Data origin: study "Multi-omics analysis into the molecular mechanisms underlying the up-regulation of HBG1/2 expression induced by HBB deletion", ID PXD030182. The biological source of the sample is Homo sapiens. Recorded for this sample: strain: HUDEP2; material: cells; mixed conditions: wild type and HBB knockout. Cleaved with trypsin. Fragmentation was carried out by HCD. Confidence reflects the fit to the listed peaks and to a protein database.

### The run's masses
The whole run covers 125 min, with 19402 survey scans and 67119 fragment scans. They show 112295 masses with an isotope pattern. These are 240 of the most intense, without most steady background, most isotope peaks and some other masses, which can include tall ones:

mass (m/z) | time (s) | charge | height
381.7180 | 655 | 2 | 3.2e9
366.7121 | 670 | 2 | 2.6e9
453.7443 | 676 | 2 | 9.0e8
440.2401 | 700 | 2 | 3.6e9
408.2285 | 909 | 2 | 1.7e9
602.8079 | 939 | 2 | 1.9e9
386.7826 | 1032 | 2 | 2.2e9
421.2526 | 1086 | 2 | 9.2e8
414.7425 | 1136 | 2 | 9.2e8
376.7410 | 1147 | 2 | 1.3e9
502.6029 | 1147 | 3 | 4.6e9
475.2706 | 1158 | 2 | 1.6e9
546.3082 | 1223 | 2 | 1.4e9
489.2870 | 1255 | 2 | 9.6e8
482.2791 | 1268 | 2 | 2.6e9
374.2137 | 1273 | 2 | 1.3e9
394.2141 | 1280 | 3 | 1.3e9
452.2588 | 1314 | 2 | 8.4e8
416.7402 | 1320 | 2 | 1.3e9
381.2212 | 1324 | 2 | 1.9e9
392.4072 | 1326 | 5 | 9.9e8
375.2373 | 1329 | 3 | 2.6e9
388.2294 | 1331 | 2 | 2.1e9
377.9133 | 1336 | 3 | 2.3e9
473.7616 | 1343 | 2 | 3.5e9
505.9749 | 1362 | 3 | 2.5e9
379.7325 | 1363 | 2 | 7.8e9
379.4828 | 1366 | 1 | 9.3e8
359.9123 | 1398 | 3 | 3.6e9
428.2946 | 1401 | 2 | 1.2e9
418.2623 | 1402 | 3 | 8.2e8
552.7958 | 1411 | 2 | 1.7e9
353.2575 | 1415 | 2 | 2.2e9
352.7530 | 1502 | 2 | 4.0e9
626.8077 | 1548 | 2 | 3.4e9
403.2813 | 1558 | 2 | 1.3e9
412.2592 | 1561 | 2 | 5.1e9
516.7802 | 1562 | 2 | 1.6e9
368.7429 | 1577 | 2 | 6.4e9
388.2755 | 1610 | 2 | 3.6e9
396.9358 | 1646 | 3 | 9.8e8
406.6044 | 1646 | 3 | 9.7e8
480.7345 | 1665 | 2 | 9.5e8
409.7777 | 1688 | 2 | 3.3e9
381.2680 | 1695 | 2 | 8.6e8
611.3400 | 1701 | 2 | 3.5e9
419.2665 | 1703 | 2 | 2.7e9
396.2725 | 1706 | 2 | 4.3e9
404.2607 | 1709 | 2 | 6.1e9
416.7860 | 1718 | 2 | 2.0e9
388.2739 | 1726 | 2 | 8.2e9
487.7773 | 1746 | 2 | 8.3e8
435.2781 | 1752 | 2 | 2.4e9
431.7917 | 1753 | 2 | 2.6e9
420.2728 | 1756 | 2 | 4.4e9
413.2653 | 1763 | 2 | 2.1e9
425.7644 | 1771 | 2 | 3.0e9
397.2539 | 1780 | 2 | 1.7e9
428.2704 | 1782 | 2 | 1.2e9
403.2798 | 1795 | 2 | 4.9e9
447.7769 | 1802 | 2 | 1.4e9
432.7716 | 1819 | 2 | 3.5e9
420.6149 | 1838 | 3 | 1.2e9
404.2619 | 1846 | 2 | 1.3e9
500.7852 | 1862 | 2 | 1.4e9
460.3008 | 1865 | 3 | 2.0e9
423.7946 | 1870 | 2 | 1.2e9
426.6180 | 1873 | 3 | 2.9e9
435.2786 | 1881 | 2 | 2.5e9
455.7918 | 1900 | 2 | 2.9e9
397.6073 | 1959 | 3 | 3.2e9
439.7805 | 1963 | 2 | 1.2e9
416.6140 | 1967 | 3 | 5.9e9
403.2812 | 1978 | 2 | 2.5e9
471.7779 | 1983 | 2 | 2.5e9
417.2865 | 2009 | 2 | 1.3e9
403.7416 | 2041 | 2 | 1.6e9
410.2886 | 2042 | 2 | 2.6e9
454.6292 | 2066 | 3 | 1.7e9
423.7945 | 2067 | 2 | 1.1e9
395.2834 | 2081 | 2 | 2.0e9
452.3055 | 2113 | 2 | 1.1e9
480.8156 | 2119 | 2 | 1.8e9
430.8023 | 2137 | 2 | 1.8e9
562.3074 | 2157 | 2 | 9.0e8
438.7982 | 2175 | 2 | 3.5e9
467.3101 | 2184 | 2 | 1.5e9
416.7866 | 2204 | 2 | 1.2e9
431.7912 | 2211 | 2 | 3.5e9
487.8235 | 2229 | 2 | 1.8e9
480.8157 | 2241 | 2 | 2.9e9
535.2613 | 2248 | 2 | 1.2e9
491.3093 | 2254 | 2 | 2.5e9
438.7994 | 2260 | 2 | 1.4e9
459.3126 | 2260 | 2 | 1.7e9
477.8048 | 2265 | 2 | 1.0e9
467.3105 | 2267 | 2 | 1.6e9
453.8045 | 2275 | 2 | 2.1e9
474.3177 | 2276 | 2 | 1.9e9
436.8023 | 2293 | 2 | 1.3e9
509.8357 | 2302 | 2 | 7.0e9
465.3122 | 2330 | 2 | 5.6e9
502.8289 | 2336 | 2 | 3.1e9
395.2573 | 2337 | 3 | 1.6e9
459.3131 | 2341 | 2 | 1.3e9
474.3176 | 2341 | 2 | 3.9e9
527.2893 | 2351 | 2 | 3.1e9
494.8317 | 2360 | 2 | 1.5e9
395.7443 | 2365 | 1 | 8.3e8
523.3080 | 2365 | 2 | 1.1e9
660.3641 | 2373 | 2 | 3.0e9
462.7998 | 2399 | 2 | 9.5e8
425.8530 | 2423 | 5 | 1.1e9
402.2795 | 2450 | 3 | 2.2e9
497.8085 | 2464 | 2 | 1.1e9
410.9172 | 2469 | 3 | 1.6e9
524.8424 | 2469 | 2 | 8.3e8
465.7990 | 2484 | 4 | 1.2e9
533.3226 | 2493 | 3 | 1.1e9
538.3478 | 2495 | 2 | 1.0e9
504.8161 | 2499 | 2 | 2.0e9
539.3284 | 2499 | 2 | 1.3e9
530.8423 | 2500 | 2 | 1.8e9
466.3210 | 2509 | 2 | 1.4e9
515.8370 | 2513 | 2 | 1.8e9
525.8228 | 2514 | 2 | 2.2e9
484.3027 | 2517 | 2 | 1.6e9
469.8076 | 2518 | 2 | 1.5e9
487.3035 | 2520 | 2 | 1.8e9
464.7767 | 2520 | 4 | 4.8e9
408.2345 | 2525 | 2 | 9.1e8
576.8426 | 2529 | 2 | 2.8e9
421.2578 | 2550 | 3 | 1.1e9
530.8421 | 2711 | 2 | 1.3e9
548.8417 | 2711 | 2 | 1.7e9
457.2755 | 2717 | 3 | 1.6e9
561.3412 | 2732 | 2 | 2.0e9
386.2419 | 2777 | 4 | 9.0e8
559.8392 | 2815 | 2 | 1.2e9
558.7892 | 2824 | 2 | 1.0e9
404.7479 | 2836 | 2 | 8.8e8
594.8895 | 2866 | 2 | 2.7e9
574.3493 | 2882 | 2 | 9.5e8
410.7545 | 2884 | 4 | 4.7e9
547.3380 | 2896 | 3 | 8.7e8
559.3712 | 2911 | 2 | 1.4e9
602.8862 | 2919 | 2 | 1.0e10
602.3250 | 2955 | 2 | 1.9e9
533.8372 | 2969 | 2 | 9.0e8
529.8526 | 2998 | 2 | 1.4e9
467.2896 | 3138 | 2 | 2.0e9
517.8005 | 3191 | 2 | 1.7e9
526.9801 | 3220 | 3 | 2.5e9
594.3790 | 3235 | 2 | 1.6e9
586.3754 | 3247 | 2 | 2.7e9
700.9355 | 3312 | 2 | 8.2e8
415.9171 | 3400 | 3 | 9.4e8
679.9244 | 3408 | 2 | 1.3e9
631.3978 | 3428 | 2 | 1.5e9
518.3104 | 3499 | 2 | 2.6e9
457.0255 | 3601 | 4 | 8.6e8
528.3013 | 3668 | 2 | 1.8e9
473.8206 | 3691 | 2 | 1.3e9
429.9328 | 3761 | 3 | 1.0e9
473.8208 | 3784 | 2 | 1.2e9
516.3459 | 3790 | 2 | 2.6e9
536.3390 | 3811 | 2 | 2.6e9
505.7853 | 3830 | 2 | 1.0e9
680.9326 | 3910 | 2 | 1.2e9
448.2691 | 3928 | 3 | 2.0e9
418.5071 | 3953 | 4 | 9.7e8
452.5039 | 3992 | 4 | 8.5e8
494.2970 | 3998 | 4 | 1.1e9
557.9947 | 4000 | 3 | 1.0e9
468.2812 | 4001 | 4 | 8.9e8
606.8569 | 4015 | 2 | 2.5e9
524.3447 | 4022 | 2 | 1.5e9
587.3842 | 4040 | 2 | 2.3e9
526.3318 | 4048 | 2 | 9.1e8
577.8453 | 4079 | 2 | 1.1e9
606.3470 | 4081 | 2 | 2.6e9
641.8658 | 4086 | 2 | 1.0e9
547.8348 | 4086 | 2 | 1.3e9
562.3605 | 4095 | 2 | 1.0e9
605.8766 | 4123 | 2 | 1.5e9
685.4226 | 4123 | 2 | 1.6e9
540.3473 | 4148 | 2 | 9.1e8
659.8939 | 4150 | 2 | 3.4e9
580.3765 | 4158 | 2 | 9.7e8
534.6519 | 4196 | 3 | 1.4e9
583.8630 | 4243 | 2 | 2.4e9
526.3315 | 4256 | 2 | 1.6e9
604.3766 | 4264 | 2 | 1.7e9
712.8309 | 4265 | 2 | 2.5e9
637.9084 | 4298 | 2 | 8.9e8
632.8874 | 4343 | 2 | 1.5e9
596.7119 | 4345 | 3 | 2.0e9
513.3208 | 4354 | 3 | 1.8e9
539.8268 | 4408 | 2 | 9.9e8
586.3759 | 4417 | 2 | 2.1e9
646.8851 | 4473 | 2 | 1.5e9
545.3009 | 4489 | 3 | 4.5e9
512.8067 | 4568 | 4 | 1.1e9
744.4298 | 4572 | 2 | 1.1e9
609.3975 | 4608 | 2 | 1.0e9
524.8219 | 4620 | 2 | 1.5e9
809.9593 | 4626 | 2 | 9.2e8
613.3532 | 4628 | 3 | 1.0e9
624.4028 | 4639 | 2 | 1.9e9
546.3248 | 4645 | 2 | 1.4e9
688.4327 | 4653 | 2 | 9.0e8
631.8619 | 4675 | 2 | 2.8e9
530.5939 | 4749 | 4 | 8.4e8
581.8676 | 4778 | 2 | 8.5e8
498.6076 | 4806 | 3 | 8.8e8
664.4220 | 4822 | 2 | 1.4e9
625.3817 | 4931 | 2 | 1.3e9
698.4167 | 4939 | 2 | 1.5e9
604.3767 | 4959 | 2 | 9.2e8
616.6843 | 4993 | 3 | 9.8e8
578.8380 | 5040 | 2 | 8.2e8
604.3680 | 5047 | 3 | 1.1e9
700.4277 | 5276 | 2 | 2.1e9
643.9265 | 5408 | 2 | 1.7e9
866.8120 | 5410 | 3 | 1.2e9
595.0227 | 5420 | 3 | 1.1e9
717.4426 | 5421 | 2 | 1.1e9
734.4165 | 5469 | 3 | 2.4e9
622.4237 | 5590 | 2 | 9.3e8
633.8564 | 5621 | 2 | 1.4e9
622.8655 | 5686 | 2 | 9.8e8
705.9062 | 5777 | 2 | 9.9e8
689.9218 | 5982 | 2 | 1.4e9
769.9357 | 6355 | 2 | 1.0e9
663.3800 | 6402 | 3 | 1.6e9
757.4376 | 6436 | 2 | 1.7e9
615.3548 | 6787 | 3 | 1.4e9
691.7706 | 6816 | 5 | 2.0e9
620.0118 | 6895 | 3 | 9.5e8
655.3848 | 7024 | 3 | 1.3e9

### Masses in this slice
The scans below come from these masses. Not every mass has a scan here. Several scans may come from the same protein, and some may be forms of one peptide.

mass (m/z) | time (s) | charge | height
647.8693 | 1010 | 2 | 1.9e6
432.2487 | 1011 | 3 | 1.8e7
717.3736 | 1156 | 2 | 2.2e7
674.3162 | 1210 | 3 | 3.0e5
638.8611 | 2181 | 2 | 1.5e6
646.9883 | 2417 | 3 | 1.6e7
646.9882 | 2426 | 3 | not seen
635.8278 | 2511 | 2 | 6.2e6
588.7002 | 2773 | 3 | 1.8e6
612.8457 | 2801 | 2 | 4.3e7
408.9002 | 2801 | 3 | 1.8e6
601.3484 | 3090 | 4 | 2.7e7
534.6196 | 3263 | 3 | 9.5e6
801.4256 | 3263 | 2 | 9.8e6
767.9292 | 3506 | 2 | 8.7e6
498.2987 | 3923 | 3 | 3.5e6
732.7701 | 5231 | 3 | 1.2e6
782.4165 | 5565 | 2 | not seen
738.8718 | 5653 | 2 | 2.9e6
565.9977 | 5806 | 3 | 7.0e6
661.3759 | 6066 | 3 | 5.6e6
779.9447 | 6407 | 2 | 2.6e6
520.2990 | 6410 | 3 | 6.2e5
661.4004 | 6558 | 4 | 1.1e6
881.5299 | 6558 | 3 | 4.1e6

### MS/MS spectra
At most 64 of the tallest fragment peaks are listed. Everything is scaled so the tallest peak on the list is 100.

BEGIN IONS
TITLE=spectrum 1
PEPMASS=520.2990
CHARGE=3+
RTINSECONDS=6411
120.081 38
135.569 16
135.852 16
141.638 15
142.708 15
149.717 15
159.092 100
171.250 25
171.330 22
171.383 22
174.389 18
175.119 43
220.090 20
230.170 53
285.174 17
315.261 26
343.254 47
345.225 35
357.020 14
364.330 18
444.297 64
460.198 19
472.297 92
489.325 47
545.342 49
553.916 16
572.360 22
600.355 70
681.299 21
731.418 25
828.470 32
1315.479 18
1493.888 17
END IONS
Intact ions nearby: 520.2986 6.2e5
Peak identities: y1 (175.119), y3 (345.225), y4 (444.297), y5 (545.342), y6 (731.418), b1 (343.254), b2 (472.297), b3 (600.355), b5 (828.470), a1 (315.261), a3 (572.360), immonium W (159.092), whole tag (230.170)
Interpretation: (+229.16)-LEQLDWTVGLR 99%
Protein: Gem-associated protein 4 (GEMIN4, P57678)

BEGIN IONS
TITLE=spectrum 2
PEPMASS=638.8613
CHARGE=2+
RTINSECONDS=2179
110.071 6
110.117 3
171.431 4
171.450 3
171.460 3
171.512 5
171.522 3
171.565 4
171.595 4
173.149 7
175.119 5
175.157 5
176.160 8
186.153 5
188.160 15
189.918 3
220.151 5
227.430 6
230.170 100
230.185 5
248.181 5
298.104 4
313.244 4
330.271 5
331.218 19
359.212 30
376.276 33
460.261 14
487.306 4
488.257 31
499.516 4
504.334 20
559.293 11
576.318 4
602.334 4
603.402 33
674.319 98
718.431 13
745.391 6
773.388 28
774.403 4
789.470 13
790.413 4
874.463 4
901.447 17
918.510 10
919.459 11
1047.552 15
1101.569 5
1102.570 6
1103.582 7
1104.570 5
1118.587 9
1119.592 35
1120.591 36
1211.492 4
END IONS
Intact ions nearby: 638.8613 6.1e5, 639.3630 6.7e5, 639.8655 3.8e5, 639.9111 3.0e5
Peak identities: y1 (376.276), y2 (504.334), y3 (603.402), y4 (718.431), y5 (789.470), y6 (918.510), b1 (359.212), b2 (488.257), b3 (559.293), b4 (674.319), b5 (773.388), b6 (901.447), y2-NH3 (487.306), a1 (331.218), a2 (460.261), a5 (745.391), whole tag (230.170)
Interpretation: (+229.16)-EEADVQK(+229.16) 99%
Protein: Zinc finger protein 41 homolog (ZFP41, Q8N8Y5)

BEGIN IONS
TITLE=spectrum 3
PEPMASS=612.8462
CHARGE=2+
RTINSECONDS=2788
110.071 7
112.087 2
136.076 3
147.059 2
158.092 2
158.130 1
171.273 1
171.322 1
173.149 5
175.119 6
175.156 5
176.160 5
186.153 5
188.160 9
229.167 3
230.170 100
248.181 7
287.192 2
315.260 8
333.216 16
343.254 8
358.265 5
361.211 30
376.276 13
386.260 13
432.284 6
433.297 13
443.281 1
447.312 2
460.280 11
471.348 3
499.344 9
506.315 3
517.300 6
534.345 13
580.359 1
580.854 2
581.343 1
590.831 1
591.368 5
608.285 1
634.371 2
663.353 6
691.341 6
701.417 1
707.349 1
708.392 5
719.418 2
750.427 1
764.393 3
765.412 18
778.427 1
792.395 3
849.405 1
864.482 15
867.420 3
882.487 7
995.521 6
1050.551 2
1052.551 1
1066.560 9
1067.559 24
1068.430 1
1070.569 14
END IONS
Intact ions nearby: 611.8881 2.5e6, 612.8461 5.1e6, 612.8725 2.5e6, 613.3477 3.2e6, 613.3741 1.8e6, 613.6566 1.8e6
Peak identities: y1 (376.276), y2 (433.297), y3 (534.345), y4 (708.392), y5 (765.412), y6 (864.482), b1 (361.211), b2 (460.280), b3 (517.300), b4 (691.341), b5 (792.395), y1-H2O (358.265), a1 (333.216), a2 (432.284), a4 (663.353), whole tag (230.170)
Interpretation: [+229.1629]-MVGC[+71.0371]TGK[+229.1629] 90%
Protein: Protein-L-isoaspartate(D-aspartate) O-methyltransferase (PCMT1, P22061)

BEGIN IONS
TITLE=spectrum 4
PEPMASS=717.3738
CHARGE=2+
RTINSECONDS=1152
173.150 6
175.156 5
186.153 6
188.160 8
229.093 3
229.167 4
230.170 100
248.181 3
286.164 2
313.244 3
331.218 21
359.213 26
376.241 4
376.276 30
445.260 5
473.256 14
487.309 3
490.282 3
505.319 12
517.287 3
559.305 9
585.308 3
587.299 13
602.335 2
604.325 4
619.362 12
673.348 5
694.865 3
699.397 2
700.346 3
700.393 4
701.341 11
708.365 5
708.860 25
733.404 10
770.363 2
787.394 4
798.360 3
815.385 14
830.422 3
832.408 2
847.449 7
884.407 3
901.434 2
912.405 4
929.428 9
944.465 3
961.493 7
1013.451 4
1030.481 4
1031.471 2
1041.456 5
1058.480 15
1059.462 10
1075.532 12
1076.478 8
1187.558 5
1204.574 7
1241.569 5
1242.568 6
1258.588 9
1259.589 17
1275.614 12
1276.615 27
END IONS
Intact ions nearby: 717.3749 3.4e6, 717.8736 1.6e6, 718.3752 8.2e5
Peak identities: y1 (376.276), y2 (505.319), y3 (619.362), y4 (733.404), y5 (847.449), y6 (961.493), y7 (1075.532), b1 (359.213), b2 (473.256), b3 (587.299), b4 (701.341), b5 (815.385), b6 (929.428), b7 (1058.480), y2-H2O (487.309), y3-NH3 (602.335), y5-NH3 (830.422), y6-NH3 (944.465), b5-NH3 (798.360), b6-NH3 (912.405), a1 (331.218), a2 (445.260), a3 (559.305), a4 (673.348), a5 (787.394), a6 (901.434), a7 (1030.481), prec-H2O++ (708.365), prec-NH3++ (708.860), internal NN (229.093), whole tag (230.170)
Interpretation: (+229.16)-ENNNNNEK(+229.16) 99%
Protein: Coilin (COIL, P38432)

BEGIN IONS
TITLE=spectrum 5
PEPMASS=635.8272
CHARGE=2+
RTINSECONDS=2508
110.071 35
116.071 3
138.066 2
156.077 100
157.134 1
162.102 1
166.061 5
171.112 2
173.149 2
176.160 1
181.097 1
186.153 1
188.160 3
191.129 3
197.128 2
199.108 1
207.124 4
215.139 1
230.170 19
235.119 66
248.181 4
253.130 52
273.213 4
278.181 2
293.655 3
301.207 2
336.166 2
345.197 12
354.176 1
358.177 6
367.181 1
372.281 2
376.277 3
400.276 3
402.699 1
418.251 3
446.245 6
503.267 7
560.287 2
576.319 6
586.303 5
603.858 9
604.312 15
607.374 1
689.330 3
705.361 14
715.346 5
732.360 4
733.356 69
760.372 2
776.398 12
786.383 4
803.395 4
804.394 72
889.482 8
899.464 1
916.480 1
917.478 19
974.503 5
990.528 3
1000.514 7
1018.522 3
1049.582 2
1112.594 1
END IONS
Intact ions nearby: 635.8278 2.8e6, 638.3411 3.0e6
Peak identities: y1 (156.077), y2 (253.130), y3 (354.176), b1 (345.197), b2 (446.245), b3 (503.267), b4 (604.312), b5 (733.356), b6 (804.394), b7 (917.478), b8 (1018.522), y1-H2O (138.066), y2-H2O (235.119), y3-H2O (336.166), b4-H2O (586.303), b5-H2O (715.346), b6-H2O (786.383), b7-H2O (899.464), b8-H2O (1000.514), a2 (418.251), a4 (576.319), a5 (705.361), a6 (776.398), a7 (889.482), a8 (990.528), internal TP-CO (171.112), internal TP-H2O (181.097), internal LT-H2O (197.128), internal TP (199.108), internal LT (215.139), immonium H (110.071), whole tag (230.170)
Interpretation: (+229.16)-DTGTEALTPH 99%
Protein: Protein PRRC2A (PRRC2A, P48634)

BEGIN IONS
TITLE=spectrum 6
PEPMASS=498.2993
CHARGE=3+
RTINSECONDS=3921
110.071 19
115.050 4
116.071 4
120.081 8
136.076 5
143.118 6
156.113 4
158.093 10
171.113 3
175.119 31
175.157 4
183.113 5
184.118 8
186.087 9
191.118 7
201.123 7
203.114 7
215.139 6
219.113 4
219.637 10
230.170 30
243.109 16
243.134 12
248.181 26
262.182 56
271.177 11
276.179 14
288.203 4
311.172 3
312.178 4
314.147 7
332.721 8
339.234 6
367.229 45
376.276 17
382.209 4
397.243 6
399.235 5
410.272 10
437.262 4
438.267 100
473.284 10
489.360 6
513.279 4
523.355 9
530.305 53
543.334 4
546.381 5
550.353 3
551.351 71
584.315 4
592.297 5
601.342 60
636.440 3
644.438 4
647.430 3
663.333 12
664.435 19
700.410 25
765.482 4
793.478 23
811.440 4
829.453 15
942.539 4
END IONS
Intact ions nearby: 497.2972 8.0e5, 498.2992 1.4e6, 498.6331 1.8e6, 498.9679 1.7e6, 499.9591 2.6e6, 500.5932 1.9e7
Peak identities: y1 (175.119), y2 (288.203), y4 (473.284), y5 (530.305), y6 (601.342), y7 (700.410), y8 (829.453), y9 (942.539), b1 (367.229), b1++ (184.118), b2 (438.267), b2++ (219.637), b3 (551.351), b3++ (276.179), b4 (664.435), b4++ (332.721), b5 (793.478), b5++ (397.243), y1-NH3 (158.093), y2-NH3 (271.177), y3-NH3 (399.235), y5-NH3 (513.279), y6-NH3 (584.315), y8-H2O (811.440), a1 (339.234), a2 (410.272), a3 (523.355), a4 (636.440), a5 (765.482), internal GG (115.050), internal VA-CO (143.118), internal VA (171.113), internal GQ (186.087), internal LE-CO (215.139), internal GGQ (243.109), internal LE (243.134), internal AGGQ (314.147), immonium H (110.071), whole tag (230.170)
Interpretation: (+229.16)-HAILEVAGGQLR 99%
Protein: Aprataxin and PNK-like factor (APLF, Q8IW19)

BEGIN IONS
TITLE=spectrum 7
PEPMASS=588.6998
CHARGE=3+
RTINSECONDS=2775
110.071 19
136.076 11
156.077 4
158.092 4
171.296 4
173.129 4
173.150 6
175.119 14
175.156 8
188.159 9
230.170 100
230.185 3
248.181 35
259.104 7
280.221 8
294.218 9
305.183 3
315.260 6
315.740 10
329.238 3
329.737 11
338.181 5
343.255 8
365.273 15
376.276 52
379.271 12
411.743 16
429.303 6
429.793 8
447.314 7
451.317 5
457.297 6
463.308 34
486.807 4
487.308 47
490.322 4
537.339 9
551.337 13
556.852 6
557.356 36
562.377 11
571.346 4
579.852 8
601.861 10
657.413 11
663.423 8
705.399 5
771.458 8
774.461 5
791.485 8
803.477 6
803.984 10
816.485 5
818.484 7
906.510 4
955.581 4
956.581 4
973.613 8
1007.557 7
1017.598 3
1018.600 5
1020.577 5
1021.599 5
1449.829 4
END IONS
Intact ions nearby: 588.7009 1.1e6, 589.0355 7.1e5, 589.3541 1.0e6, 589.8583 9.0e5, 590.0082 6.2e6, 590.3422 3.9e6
Peak identities: y1 (376.276), y2 (463.308), y3 (562.377), y4 (663.423), y5 (791.485), y6 (906.510), y7 (1007.557), b1++ (294.218), b2++ (329.737), b3++ (379.271), b4++ (429.793), b5 (973.613), b5++ (487.308), b6++ (551.337), b7++ (601.861), y5-NH3 (774.461), b5-NH3 (956.581), whole tag (230.170)
Interpretation: (+229.16)-K(+229.16)AVTDQTVSK(+229.16) 99%
Protein: Coilin (COIL, P38432)

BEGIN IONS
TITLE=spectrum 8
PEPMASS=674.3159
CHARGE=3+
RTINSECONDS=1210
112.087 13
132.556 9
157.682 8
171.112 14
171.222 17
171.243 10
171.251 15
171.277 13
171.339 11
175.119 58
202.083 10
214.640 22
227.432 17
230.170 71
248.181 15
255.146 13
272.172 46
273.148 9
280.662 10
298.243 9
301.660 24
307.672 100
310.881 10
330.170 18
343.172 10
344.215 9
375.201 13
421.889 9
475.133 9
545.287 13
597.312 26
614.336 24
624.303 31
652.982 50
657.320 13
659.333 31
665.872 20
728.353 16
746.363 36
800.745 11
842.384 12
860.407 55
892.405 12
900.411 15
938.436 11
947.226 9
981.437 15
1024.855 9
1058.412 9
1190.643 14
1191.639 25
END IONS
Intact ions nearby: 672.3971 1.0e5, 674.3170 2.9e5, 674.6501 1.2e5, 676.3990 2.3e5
Peak identities: y1 (175.119), y2 (272.172), y3++ (214.640), y5 (614.336), y5++ (307.672), b2 (344.215), b4 (545.287), b6 (659.333), b7 (746.363), b8 (860.407), y2-NH3 (255.146), y5-NH3 (597.312), b7-H2O (728.353), prec-CH4SO+++ (652.982), internal SN (202.083), internal GER (343.172), immonium R-NH3 (112.087), whole tag (230.170)
Interpretation: (+229.16)-GGSNGGSNVGM(+15.99)EDGERPR 99%
Protein: Protein PRRC2A (PRRC2A, P48634)

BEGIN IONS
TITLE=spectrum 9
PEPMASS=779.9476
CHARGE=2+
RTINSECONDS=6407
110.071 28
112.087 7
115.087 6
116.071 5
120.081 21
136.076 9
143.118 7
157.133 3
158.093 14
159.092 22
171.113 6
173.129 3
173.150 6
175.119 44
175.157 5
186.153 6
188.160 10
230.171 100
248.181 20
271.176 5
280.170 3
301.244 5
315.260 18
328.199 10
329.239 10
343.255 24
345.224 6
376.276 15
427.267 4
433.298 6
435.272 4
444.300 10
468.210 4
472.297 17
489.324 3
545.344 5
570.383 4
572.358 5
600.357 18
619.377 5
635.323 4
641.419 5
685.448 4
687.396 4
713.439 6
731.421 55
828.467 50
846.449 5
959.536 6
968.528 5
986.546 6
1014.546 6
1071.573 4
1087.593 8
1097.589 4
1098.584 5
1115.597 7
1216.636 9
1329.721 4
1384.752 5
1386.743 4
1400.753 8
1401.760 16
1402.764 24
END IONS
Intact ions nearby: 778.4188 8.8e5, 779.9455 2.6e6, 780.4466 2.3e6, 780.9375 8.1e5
Same neutral mass as scan 1, at another charge and at about the same time. Recurring here: that scan's b1, b2, b3, b5, y1, y3, y5 and y6.
Peak identities: y1 (175.119), y3 (345.224), y5 (545.344), y6 (731.421), y7 (846.449), y8 (959.536), y9 (1087.593), y10 (1216.636), b1 (343.255), b2 (472.297), b3 (600.357), b4 (713.439), b5 (828.467), b6 (1014.546), b7 (1115.597), y1-NH3 (158.093), y2-NH3 (271.176), y3-NH3 (328.199), y4-NH3 (427.267), b7-H2O (1097.589), a1 (315.260), a3 (572.358), a4 (685.448), a6 (986.546), internal GL-CO (143.118), internal GL (171.113), immonium R-NH3 (112.087), immonium W (159.092), whole tag (230.171), b7-H2O isotope (1098.584)
Interpretation: (+229.16)-LEQLDWTVGLR 99%
Protein: Gem-associated protein 4 (GEMIN4, P57678)

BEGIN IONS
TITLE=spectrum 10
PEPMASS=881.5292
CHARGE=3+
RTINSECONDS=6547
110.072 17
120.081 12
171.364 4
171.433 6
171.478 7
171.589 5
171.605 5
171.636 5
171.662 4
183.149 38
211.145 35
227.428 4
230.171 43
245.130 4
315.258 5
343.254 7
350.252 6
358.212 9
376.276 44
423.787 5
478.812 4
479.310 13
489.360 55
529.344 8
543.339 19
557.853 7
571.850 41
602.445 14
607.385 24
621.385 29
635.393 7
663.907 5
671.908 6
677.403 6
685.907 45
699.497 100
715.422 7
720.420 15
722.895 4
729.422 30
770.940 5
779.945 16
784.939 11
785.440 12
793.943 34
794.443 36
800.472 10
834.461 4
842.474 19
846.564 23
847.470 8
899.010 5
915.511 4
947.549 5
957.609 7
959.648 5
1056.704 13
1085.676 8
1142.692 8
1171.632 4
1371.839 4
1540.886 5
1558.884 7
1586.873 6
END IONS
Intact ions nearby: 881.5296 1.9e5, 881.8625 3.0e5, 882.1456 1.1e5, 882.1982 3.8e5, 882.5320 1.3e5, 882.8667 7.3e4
Peak identities: y1 (376.276), y2 (489.360), y3 (602.445), y4 (699.497), y4++ (350.252), y5 (846.564), y5++ (423.787), y6 (959.648), y7 (1056.704), b1 (343.254), b4 (957.609), b4++ (479.310), b5 (1085.676), b5++ (543.339), b6 (1142.692), b6++ (571.850), b7++ (621.385), b8++ (685.907), b9++ (729.422), b10 (1586.873), b10++ (793.943), b11++ (842.474), b12++ (899.010), y12-NH3 (1540.886), y12-NH3++ (770.940), b9-H2O++ (720.420), b10-H2O++ (784.939), a1 (315.258), a10 (1558.884), internal PL-CO (183.149), internal PL (211.145), internal FP (245.130), internal PLF (358.212), immonium F (120.081), whole tag (230.171), b10-H2O++ isotope (785.440), b10++ isotope (794.443)
Interpretation: (+229.16)-LK(+229.16)QEQGVESEPLFPILK(+229.16) 99%
Protein: Splicing factor Cactin (CACTIN, Q8WUQ7)

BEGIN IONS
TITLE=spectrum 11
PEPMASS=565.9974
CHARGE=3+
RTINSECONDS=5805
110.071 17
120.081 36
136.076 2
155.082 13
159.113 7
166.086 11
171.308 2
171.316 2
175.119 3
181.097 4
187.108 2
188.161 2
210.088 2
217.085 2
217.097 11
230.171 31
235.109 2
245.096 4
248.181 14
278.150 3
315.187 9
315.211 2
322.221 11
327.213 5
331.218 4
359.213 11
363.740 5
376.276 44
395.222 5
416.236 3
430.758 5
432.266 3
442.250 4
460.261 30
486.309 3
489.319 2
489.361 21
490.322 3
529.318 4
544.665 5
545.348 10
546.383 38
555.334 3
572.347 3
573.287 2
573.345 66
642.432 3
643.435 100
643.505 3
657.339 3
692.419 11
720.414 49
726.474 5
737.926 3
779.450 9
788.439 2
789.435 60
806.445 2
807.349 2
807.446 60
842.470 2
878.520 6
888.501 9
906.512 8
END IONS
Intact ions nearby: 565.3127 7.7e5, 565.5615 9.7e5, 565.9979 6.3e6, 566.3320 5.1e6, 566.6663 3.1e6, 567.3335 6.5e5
Peak identities: y1 (376.276), y2 (489.361), y3 (546.383), y4 (643.435), y4++ (322.221), b1 (359.213), b2 (460.261), b3 (573.345), b4 (720.414), b5 (807.446), b6 (906.512), y5-CH4SO (726.474), b2-H2O (442.250), b3-H2O (555.334), b5-H2O (789.435), b6-H2O (888.501), a1 (331.218), a2 (432.266), a3 (545.348), a4 (692.419), a5 (779.450), a6 (878.520), prec-CH4SO+++ (544.665), internal PG (155.082), internal SV-CO (159.113), internal SV (187.108), internal FS-H2O (217.097), internal FS (235.109), internal M(+15.99)P (245.096), immonium F (120.081), whole tag (230.171)
Interpretation: (+229.16)-ETLFSVM(+15.99)PGLK(+229.16) 99%
Protein: Inter-alpha-trypsin inhibitor heavy chain H4 (ITIH4, Q14624)

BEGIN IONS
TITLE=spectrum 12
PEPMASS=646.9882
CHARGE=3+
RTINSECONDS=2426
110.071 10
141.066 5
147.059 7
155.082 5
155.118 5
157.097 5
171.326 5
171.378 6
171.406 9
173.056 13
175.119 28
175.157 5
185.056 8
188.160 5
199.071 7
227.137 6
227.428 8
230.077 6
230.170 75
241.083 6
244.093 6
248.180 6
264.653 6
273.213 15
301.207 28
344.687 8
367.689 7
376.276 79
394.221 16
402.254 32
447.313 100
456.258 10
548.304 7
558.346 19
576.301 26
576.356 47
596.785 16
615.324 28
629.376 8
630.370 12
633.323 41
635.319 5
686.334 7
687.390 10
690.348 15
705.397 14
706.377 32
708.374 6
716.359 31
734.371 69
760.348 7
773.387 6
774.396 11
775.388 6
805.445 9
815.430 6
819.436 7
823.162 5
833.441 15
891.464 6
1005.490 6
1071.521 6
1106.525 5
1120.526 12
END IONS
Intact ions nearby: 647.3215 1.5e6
Peak identities: y1 (376.276), y2 (447.313), y3 (576.356), y4 (705.397), y5 (819.436), y8 (1106.525), b1 (301.207), b2 (402.254), b3 (576.301), b4 (633.323), b5 (734.371), b6 (833.441), b8 (1005.490), b9 (1120.526), y3-H2O (558.346), y4-H2O (687.390), y4-NH3++ (344.687), y12-H2O++ (760.348), b5-H2O (716.359), b6-H2O (815.430), a1 (273.213), a3 (548.304), a5 (706.377), a6 (805.445), internal VG (157.097), internal GD (173.056), internal DN (230.077), internal NE (244.093), whole tag (230.170)
Interpretation: [+229.1629]-ATC[+71.0371]GTVGDDNEEAK[+229.1629] 90%
Protein: Coilin (COIL, P38432)

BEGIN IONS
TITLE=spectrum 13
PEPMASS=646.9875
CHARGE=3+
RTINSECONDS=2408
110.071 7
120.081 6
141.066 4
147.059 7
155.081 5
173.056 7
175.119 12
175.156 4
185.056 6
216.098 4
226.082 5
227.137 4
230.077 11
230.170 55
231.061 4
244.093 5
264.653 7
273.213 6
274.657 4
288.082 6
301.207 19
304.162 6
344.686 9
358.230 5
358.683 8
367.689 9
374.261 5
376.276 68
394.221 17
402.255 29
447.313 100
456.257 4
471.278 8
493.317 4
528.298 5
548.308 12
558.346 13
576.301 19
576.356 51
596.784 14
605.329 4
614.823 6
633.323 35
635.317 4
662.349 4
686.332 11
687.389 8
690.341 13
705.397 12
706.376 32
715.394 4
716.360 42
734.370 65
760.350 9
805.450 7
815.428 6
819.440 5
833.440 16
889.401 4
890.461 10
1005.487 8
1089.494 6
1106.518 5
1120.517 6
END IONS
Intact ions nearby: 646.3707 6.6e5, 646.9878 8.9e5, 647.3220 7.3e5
Same precursor as scan 12 and at about the same time. The peaks in common include that scan's b8, b9, y1, y2, y3, y4, y5 and y8.
Peak identities: y1 (376.276), y2 (447.313), y3 (576.356), y4 (705.397), y5 (819.440), y8 (1106.518), b1 (301.207), b2 (402.255), b3 (576.301), b4 (633.323), b5 (734.370), b6 (833.440), b7 (890.461), b8 (1005.487), b9 (1120.517), y3-H2O (558.346), y4-H2O (687.389), y4-NH3++ (344.686), y8-NH3 (1089.494), y12-H2O++ (760.350), b5-H2O (716.360), b6-H2O (815.428), a1 (273.213), a2 (374.261), a3 (548.308), a4 (605.329), a5 (706.376), internal GD (173.056), internal NE-CO (216.098), internal NE-H2O (226.082), internal DN (230.077), internal DD (231.061), internal NE (244.093), internal GDD (288.082), whole tag (230.170)
Interpretation: [+229.1629]-ATC[+71.0371]GTVGDDNEEAK[+229.1629] 90%
Protein: Coilin (COIL, P38432)

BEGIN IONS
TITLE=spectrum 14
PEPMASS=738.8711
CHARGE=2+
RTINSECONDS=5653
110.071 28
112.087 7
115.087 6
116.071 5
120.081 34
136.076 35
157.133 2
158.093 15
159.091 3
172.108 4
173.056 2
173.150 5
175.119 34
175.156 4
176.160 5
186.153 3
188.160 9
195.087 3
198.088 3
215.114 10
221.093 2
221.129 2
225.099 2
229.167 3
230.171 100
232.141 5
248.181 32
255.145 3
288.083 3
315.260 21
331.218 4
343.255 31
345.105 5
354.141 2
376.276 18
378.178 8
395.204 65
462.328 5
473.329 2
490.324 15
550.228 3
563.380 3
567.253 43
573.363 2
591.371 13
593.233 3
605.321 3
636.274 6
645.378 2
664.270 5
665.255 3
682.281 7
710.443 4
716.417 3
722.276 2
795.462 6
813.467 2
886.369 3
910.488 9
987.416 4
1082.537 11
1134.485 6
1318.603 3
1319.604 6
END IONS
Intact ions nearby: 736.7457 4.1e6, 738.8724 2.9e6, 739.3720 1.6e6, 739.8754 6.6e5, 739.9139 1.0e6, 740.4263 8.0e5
Peak identities: -
Interpretation: no peptide assigned

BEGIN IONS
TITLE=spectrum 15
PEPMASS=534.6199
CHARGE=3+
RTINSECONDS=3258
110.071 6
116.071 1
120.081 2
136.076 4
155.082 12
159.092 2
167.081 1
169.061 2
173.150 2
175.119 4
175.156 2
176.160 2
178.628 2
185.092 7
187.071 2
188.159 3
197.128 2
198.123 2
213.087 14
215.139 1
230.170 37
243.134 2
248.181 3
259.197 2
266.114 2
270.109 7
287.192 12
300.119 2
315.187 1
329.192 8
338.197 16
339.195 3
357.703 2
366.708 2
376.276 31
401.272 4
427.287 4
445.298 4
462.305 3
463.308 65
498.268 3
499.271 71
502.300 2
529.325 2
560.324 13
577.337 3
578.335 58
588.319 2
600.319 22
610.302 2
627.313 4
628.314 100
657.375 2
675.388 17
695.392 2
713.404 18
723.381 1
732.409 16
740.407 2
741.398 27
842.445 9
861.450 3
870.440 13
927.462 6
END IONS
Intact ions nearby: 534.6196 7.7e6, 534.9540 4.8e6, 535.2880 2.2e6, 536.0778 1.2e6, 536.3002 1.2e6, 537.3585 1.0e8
Peak identities: y1 (376.276), y2 (463.308), y3 (578.335), y4 (675.388), y4++ (338.197), y5 (732.409), y5++ (366.708), y6 (861.450), b1 (287.192), b3 (499.271), b4 (628.314), b5 (741.398), b6 (870.440), b7 (927.462), y2-H2O (445.298), y3-H2O (560.324), y4-H2O (657.375), y4-H2O++ (329.192), y5-H2O++ (357.703), b4-H2O (610.302), b5-H2O (723.381), a1 (259.197), a4 (600.319), a5 (713.404), a6 (842.445), internal GP (155.082), internal EG-H2O (169.061), internal PD-CO (185.092), internal EG (187.071), internal PD (213.087), internal EL-CO (215.139), internal EL (243.134), internal GPD (270.109), internal PDS (300.119), whole tag (230.170)
Interpretation: (+229.16)-GPDELEGPDSK(+229.16) 99%
Protein: Protein PRRC2A (PRRC2A, P48634)

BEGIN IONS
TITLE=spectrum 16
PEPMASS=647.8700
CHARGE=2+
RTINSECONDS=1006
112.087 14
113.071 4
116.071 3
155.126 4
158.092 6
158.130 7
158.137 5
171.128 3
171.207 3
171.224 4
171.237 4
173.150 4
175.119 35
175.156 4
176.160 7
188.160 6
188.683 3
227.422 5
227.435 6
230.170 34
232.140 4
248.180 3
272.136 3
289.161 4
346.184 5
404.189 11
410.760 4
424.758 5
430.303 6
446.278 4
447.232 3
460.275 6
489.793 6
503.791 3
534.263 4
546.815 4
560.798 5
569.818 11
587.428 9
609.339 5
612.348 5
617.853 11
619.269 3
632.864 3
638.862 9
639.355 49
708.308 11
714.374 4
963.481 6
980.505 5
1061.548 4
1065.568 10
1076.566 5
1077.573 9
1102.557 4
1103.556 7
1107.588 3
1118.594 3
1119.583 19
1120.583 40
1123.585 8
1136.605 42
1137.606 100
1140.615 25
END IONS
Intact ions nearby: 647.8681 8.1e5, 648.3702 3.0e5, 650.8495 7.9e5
Peak identities: y1 (175.119), y2 (289.161), y4 (447.232), y5 (534.263), y6 (708.308), b1 (587.428), b4++ (460.275), b5++ (503.791), y1-NH3 (158.092), y2-NH3 (272.136), prec-H2O++ (638.862), prec-NH3++ (639.355), immonium R-NH3 (112.087), whole tag (230.170)
Interpretation: [+229.1629]-K[+229.1629]C[+71.0371]SASNR 90%
Protein: Small ribosomal subunit protein eS21 (RPS21, P63220)

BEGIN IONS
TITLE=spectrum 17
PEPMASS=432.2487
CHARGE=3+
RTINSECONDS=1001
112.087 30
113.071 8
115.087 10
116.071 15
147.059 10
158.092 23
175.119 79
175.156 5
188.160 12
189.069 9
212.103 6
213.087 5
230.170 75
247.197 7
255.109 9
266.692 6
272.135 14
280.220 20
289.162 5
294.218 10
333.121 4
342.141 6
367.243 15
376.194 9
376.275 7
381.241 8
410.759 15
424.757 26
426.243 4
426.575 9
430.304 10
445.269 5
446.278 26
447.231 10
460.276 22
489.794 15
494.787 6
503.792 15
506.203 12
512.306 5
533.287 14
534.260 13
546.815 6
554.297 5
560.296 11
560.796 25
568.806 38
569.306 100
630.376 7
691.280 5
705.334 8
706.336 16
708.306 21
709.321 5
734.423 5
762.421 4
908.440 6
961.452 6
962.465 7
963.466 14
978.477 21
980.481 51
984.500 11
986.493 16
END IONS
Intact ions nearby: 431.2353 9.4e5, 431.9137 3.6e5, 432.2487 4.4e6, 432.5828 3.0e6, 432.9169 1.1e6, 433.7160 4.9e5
The same neutral mass as scan 16, in a different charge state and at about the same time. Recurring here: scan 16's b4++, b5++, y1, y2, y4, y5 and y6.
Peak identities: y1 (175.119), y2 (289.162), y3 (376.194), y4 (447.231), y5 (534.260), y6 (708.306), b1++ (294.218), b2++ (381.241), b3++ (424.757), b4++ (460.276), b5++ (503.792), y1-NH3 (158.092), y2-NH3 (272.135), y6-NH3 (691.280), b5-H2O++ (494.787), prec-H2O+++ (426.243), prec-NH3+++ (426.575), internal C[+71.0371]SA (333.121), immonium R-NH3 (112.087), whole tag (230.170)
Interpretation: [+229.1629]-K[+229.1629]C[+71.0371]SASNR 90%
Protein: Small ribosomal subunit protein eS21 (RPS21, P63220)

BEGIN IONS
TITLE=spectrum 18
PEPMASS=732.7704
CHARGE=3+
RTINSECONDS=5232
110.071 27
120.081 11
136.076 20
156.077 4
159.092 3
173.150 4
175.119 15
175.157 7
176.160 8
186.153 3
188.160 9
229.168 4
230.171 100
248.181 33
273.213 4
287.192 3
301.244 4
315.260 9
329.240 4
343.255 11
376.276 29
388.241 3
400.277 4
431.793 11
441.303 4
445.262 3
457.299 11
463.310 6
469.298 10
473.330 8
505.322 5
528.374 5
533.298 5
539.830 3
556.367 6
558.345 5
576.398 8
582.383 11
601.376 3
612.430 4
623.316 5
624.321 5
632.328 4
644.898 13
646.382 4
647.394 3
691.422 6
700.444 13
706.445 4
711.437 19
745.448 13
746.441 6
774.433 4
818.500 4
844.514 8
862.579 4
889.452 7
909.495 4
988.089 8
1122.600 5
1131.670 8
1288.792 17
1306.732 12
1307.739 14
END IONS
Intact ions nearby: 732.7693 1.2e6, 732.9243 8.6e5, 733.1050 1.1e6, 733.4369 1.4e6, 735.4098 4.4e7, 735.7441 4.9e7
Peak identities: y1 (376.276), y2 (505.322), y3 (862.579), y3++ (431.793), y5++ (539.830), y7 (1288.792), y7++ (644.898), b3 (533.298), b4 (646.382), b3-CH4SO (469.298), b4-CH4SO (582.383), b5-CH4SO (745.448), b6-CH4SO (844.514), prec-CH4SO+++ (711.437), immonium Y (136.076), whole tag (230.171)
Interpretation: (+229.16)-M(+15.99)GVIYVPLTDK(+229.16)EK(+229.16) 98%
Protein: Protein-L-isoaspartate(D-aspartate) O-methyltransferase (PCMT1, P22061)

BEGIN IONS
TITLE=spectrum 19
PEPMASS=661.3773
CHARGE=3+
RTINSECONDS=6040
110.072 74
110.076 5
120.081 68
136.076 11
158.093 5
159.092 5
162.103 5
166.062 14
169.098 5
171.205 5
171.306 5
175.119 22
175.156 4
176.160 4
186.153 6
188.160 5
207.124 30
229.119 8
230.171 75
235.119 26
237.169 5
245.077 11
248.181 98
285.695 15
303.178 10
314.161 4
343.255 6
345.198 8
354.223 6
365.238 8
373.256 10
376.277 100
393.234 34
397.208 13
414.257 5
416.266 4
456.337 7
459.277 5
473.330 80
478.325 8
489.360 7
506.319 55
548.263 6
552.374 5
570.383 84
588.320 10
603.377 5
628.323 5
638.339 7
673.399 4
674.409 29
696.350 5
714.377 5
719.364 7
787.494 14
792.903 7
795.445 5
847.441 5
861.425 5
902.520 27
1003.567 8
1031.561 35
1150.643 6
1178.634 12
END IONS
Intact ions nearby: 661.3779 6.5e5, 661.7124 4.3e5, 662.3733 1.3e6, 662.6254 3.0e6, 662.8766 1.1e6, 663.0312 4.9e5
Peak identities: y1 (376.277), y2 (473.330), y2++ (237.169), y3 (570.383), y3++ (285.695), y4++ (354.223), y12++ (795.445), b1 (393.234), b2 (506.319), b3 (603.377), b4 (674.409), b5 (787.494), b6 (902.520), b7 (1031.561), b8 (1178.634), y3-H2O (552.374), a1 (365.238), a2 (478.325), a7 (1003.567), a8 (1150.643), internal PA (169.098), internal PH-CO (207.124), internal LD (229.119), internal PH (235.119), internal DE (245.077), internal PALD (397.208), immonium H (110.072), immonium F (120.081), immonium Y (136.076), whole tag (230.171)
Interpretation: (+229.16)-YLPALDEFPHPPK(+229.16) 99%
Protein: Gem-associated protein 4 (GEMIN4, P57678)

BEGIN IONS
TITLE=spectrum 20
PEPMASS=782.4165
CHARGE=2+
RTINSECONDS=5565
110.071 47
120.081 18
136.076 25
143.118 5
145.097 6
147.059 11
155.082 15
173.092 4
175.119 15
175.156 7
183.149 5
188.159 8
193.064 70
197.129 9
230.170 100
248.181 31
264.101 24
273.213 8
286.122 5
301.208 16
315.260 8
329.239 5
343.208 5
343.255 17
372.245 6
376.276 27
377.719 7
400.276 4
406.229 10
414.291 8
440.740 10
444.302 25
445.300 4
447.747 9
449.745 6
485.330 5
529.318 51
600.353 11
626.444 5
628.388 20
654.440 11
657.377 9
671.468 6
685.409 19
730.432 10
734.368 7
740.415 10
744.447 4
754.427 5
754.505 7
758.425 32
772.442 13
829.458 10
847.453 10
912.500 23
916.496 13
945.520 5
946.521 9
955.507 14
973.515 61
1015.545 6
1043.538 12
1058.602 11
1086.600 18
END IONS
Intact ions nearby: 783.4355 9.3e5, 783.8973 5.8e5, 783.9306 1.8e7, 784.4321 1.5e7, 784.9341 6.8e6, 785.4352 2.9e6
Peak identities: y1 (193.064), y2 (264.101), b1 (301.208), b2 (414.291), b3 (529.318), b4 (628.388), b5 (685.409), b6 (772.442), b7 (829.458), b8 (916.496), b9 (973.515), b10 (1086.600), b6-H2O (754.427), b9-H2O (955.507), a1 (273.213), a6 (744.447), a9 (945.520), a10 (1058.602), whole tag (230.170)
Interpretation: [+229.1629]-ALDVGSGSGILTAC[+71.0371] 90%
Protein: Protein-L-isoaspartate(D-aspartate) O-methyltransferase (PCMT1, P22061)

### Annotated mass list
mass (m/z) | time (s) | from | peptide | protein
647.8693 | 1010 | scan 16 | [+229.1629]-K[+229.1629]C[+71.0371]SASNR | RPS21
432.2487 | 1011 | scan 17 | [+229.1629]-K[+229.1629]C[+71.0371]SASNR | RPS21
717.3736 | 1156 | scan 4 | (+229.16)-ENNNNNEK(+229.16) | COIL
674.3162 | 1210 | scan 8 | (+229.16)-GGSNGGSNVGM(+15.99)EDGERPR | PRRC2A
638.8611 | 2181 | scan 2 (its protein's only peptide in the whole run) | (+229.16)-EEADVQK(+229.16) | ZFP41 (rests on one peptide)
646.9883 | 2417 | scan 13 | [+229.1629]-ATC[+71.0371]GTVGDDNEEAK[+229.1629] | COIL
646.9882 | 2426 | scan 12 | [+229.1629]-ATC[+71.0371]GTVGDDNEEAK[+229.1629] | COIL
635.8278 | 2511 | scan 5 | (+229.16)-DTGTEALTPH | PRRC2A
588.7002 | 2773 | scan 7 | (+229.16)-K(+229.16)AVTDQTVSK(+229.16) | COIL
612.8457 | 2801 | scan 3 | [+229.1629]-MVGC[+71.0371]TGK[+229.1629] | PCMT1
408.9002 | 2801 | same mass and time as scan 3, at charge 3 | [+229.1629]-MVGC[+71.0371]TGK[+229.1629] | PCMT1
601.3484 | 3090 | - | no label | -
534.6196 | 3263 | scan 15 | (+229.16)-GPDELEGPDSK(+229.16) | PRRC2A
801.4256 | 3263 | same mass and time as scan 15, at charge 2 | (+229.16)-GPDELEGPDSK(+229.16) | PRRC2A
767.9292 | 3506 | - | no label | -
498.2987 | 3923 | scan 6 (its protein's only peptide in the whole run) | (+229.16)-HAILEVAGGQLR | APLF (rests on one peptide)
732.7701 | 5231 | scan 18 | (+229.16)-M(+15.99)GVIYVPLTDK(+229.16)EK(+229.16) | PCMT1
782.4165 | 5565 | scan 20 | [+229.1629]-ALDVGSGSGILTAC[+71.0371] | PCMT1
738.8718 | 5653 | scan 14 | no label | -
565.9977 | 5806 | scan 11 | (+229.16)-ETLFSVM(+15.99)PGLK(+229.16) | ITIH4
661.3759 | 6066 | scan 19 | (+229.16)-YLPALDEFPHPPK(+229.16) | GEMIN4
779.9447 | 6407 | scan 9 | (+229.16)-LEQLDWTVGLR | GEMIN4
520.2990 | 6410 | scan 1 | (+229.16)-LEQLDWTVGLR | GEMIN4
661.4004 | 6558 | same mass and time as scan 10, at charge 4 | (+229.16)-LK(+229.16)QEQGVESEPLFPILK(+229.16) | CACTIN
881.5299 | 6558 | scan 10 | (+229.16)-LK(+229.16)QEQGVESEPLFPILK(+229.16) | CACTIN

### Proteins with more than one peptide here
- Scans 1, 9 and 19: 2 peptides of Gem-associated protein 4 (GEMIN4, P57678). These scans cover residues 189-201 and 763-773 of its 1058 residues.
- Scans 3, 18 and 20: 3 peptides of Protein-L-isoaspartate(D-aspartate) O-methyltransferase (PCMT1, P22061). These scans cover residues 82-95, 99-105 and 209-221 of its 227 residues.
- Scans 4, 7, 12 and 13: 3 peptides of Coilin (COIL, P38432). These scans cover residues 137-144, 151-160 and 168-181 of its 576 residues.
- Scans 5, 8 and 15: 3 peptides of Protein PRRC2A (PRRC2A, P48634). These scans cover residues 214-224, 1224-1241 and 1600-1609 of its 2157 residues.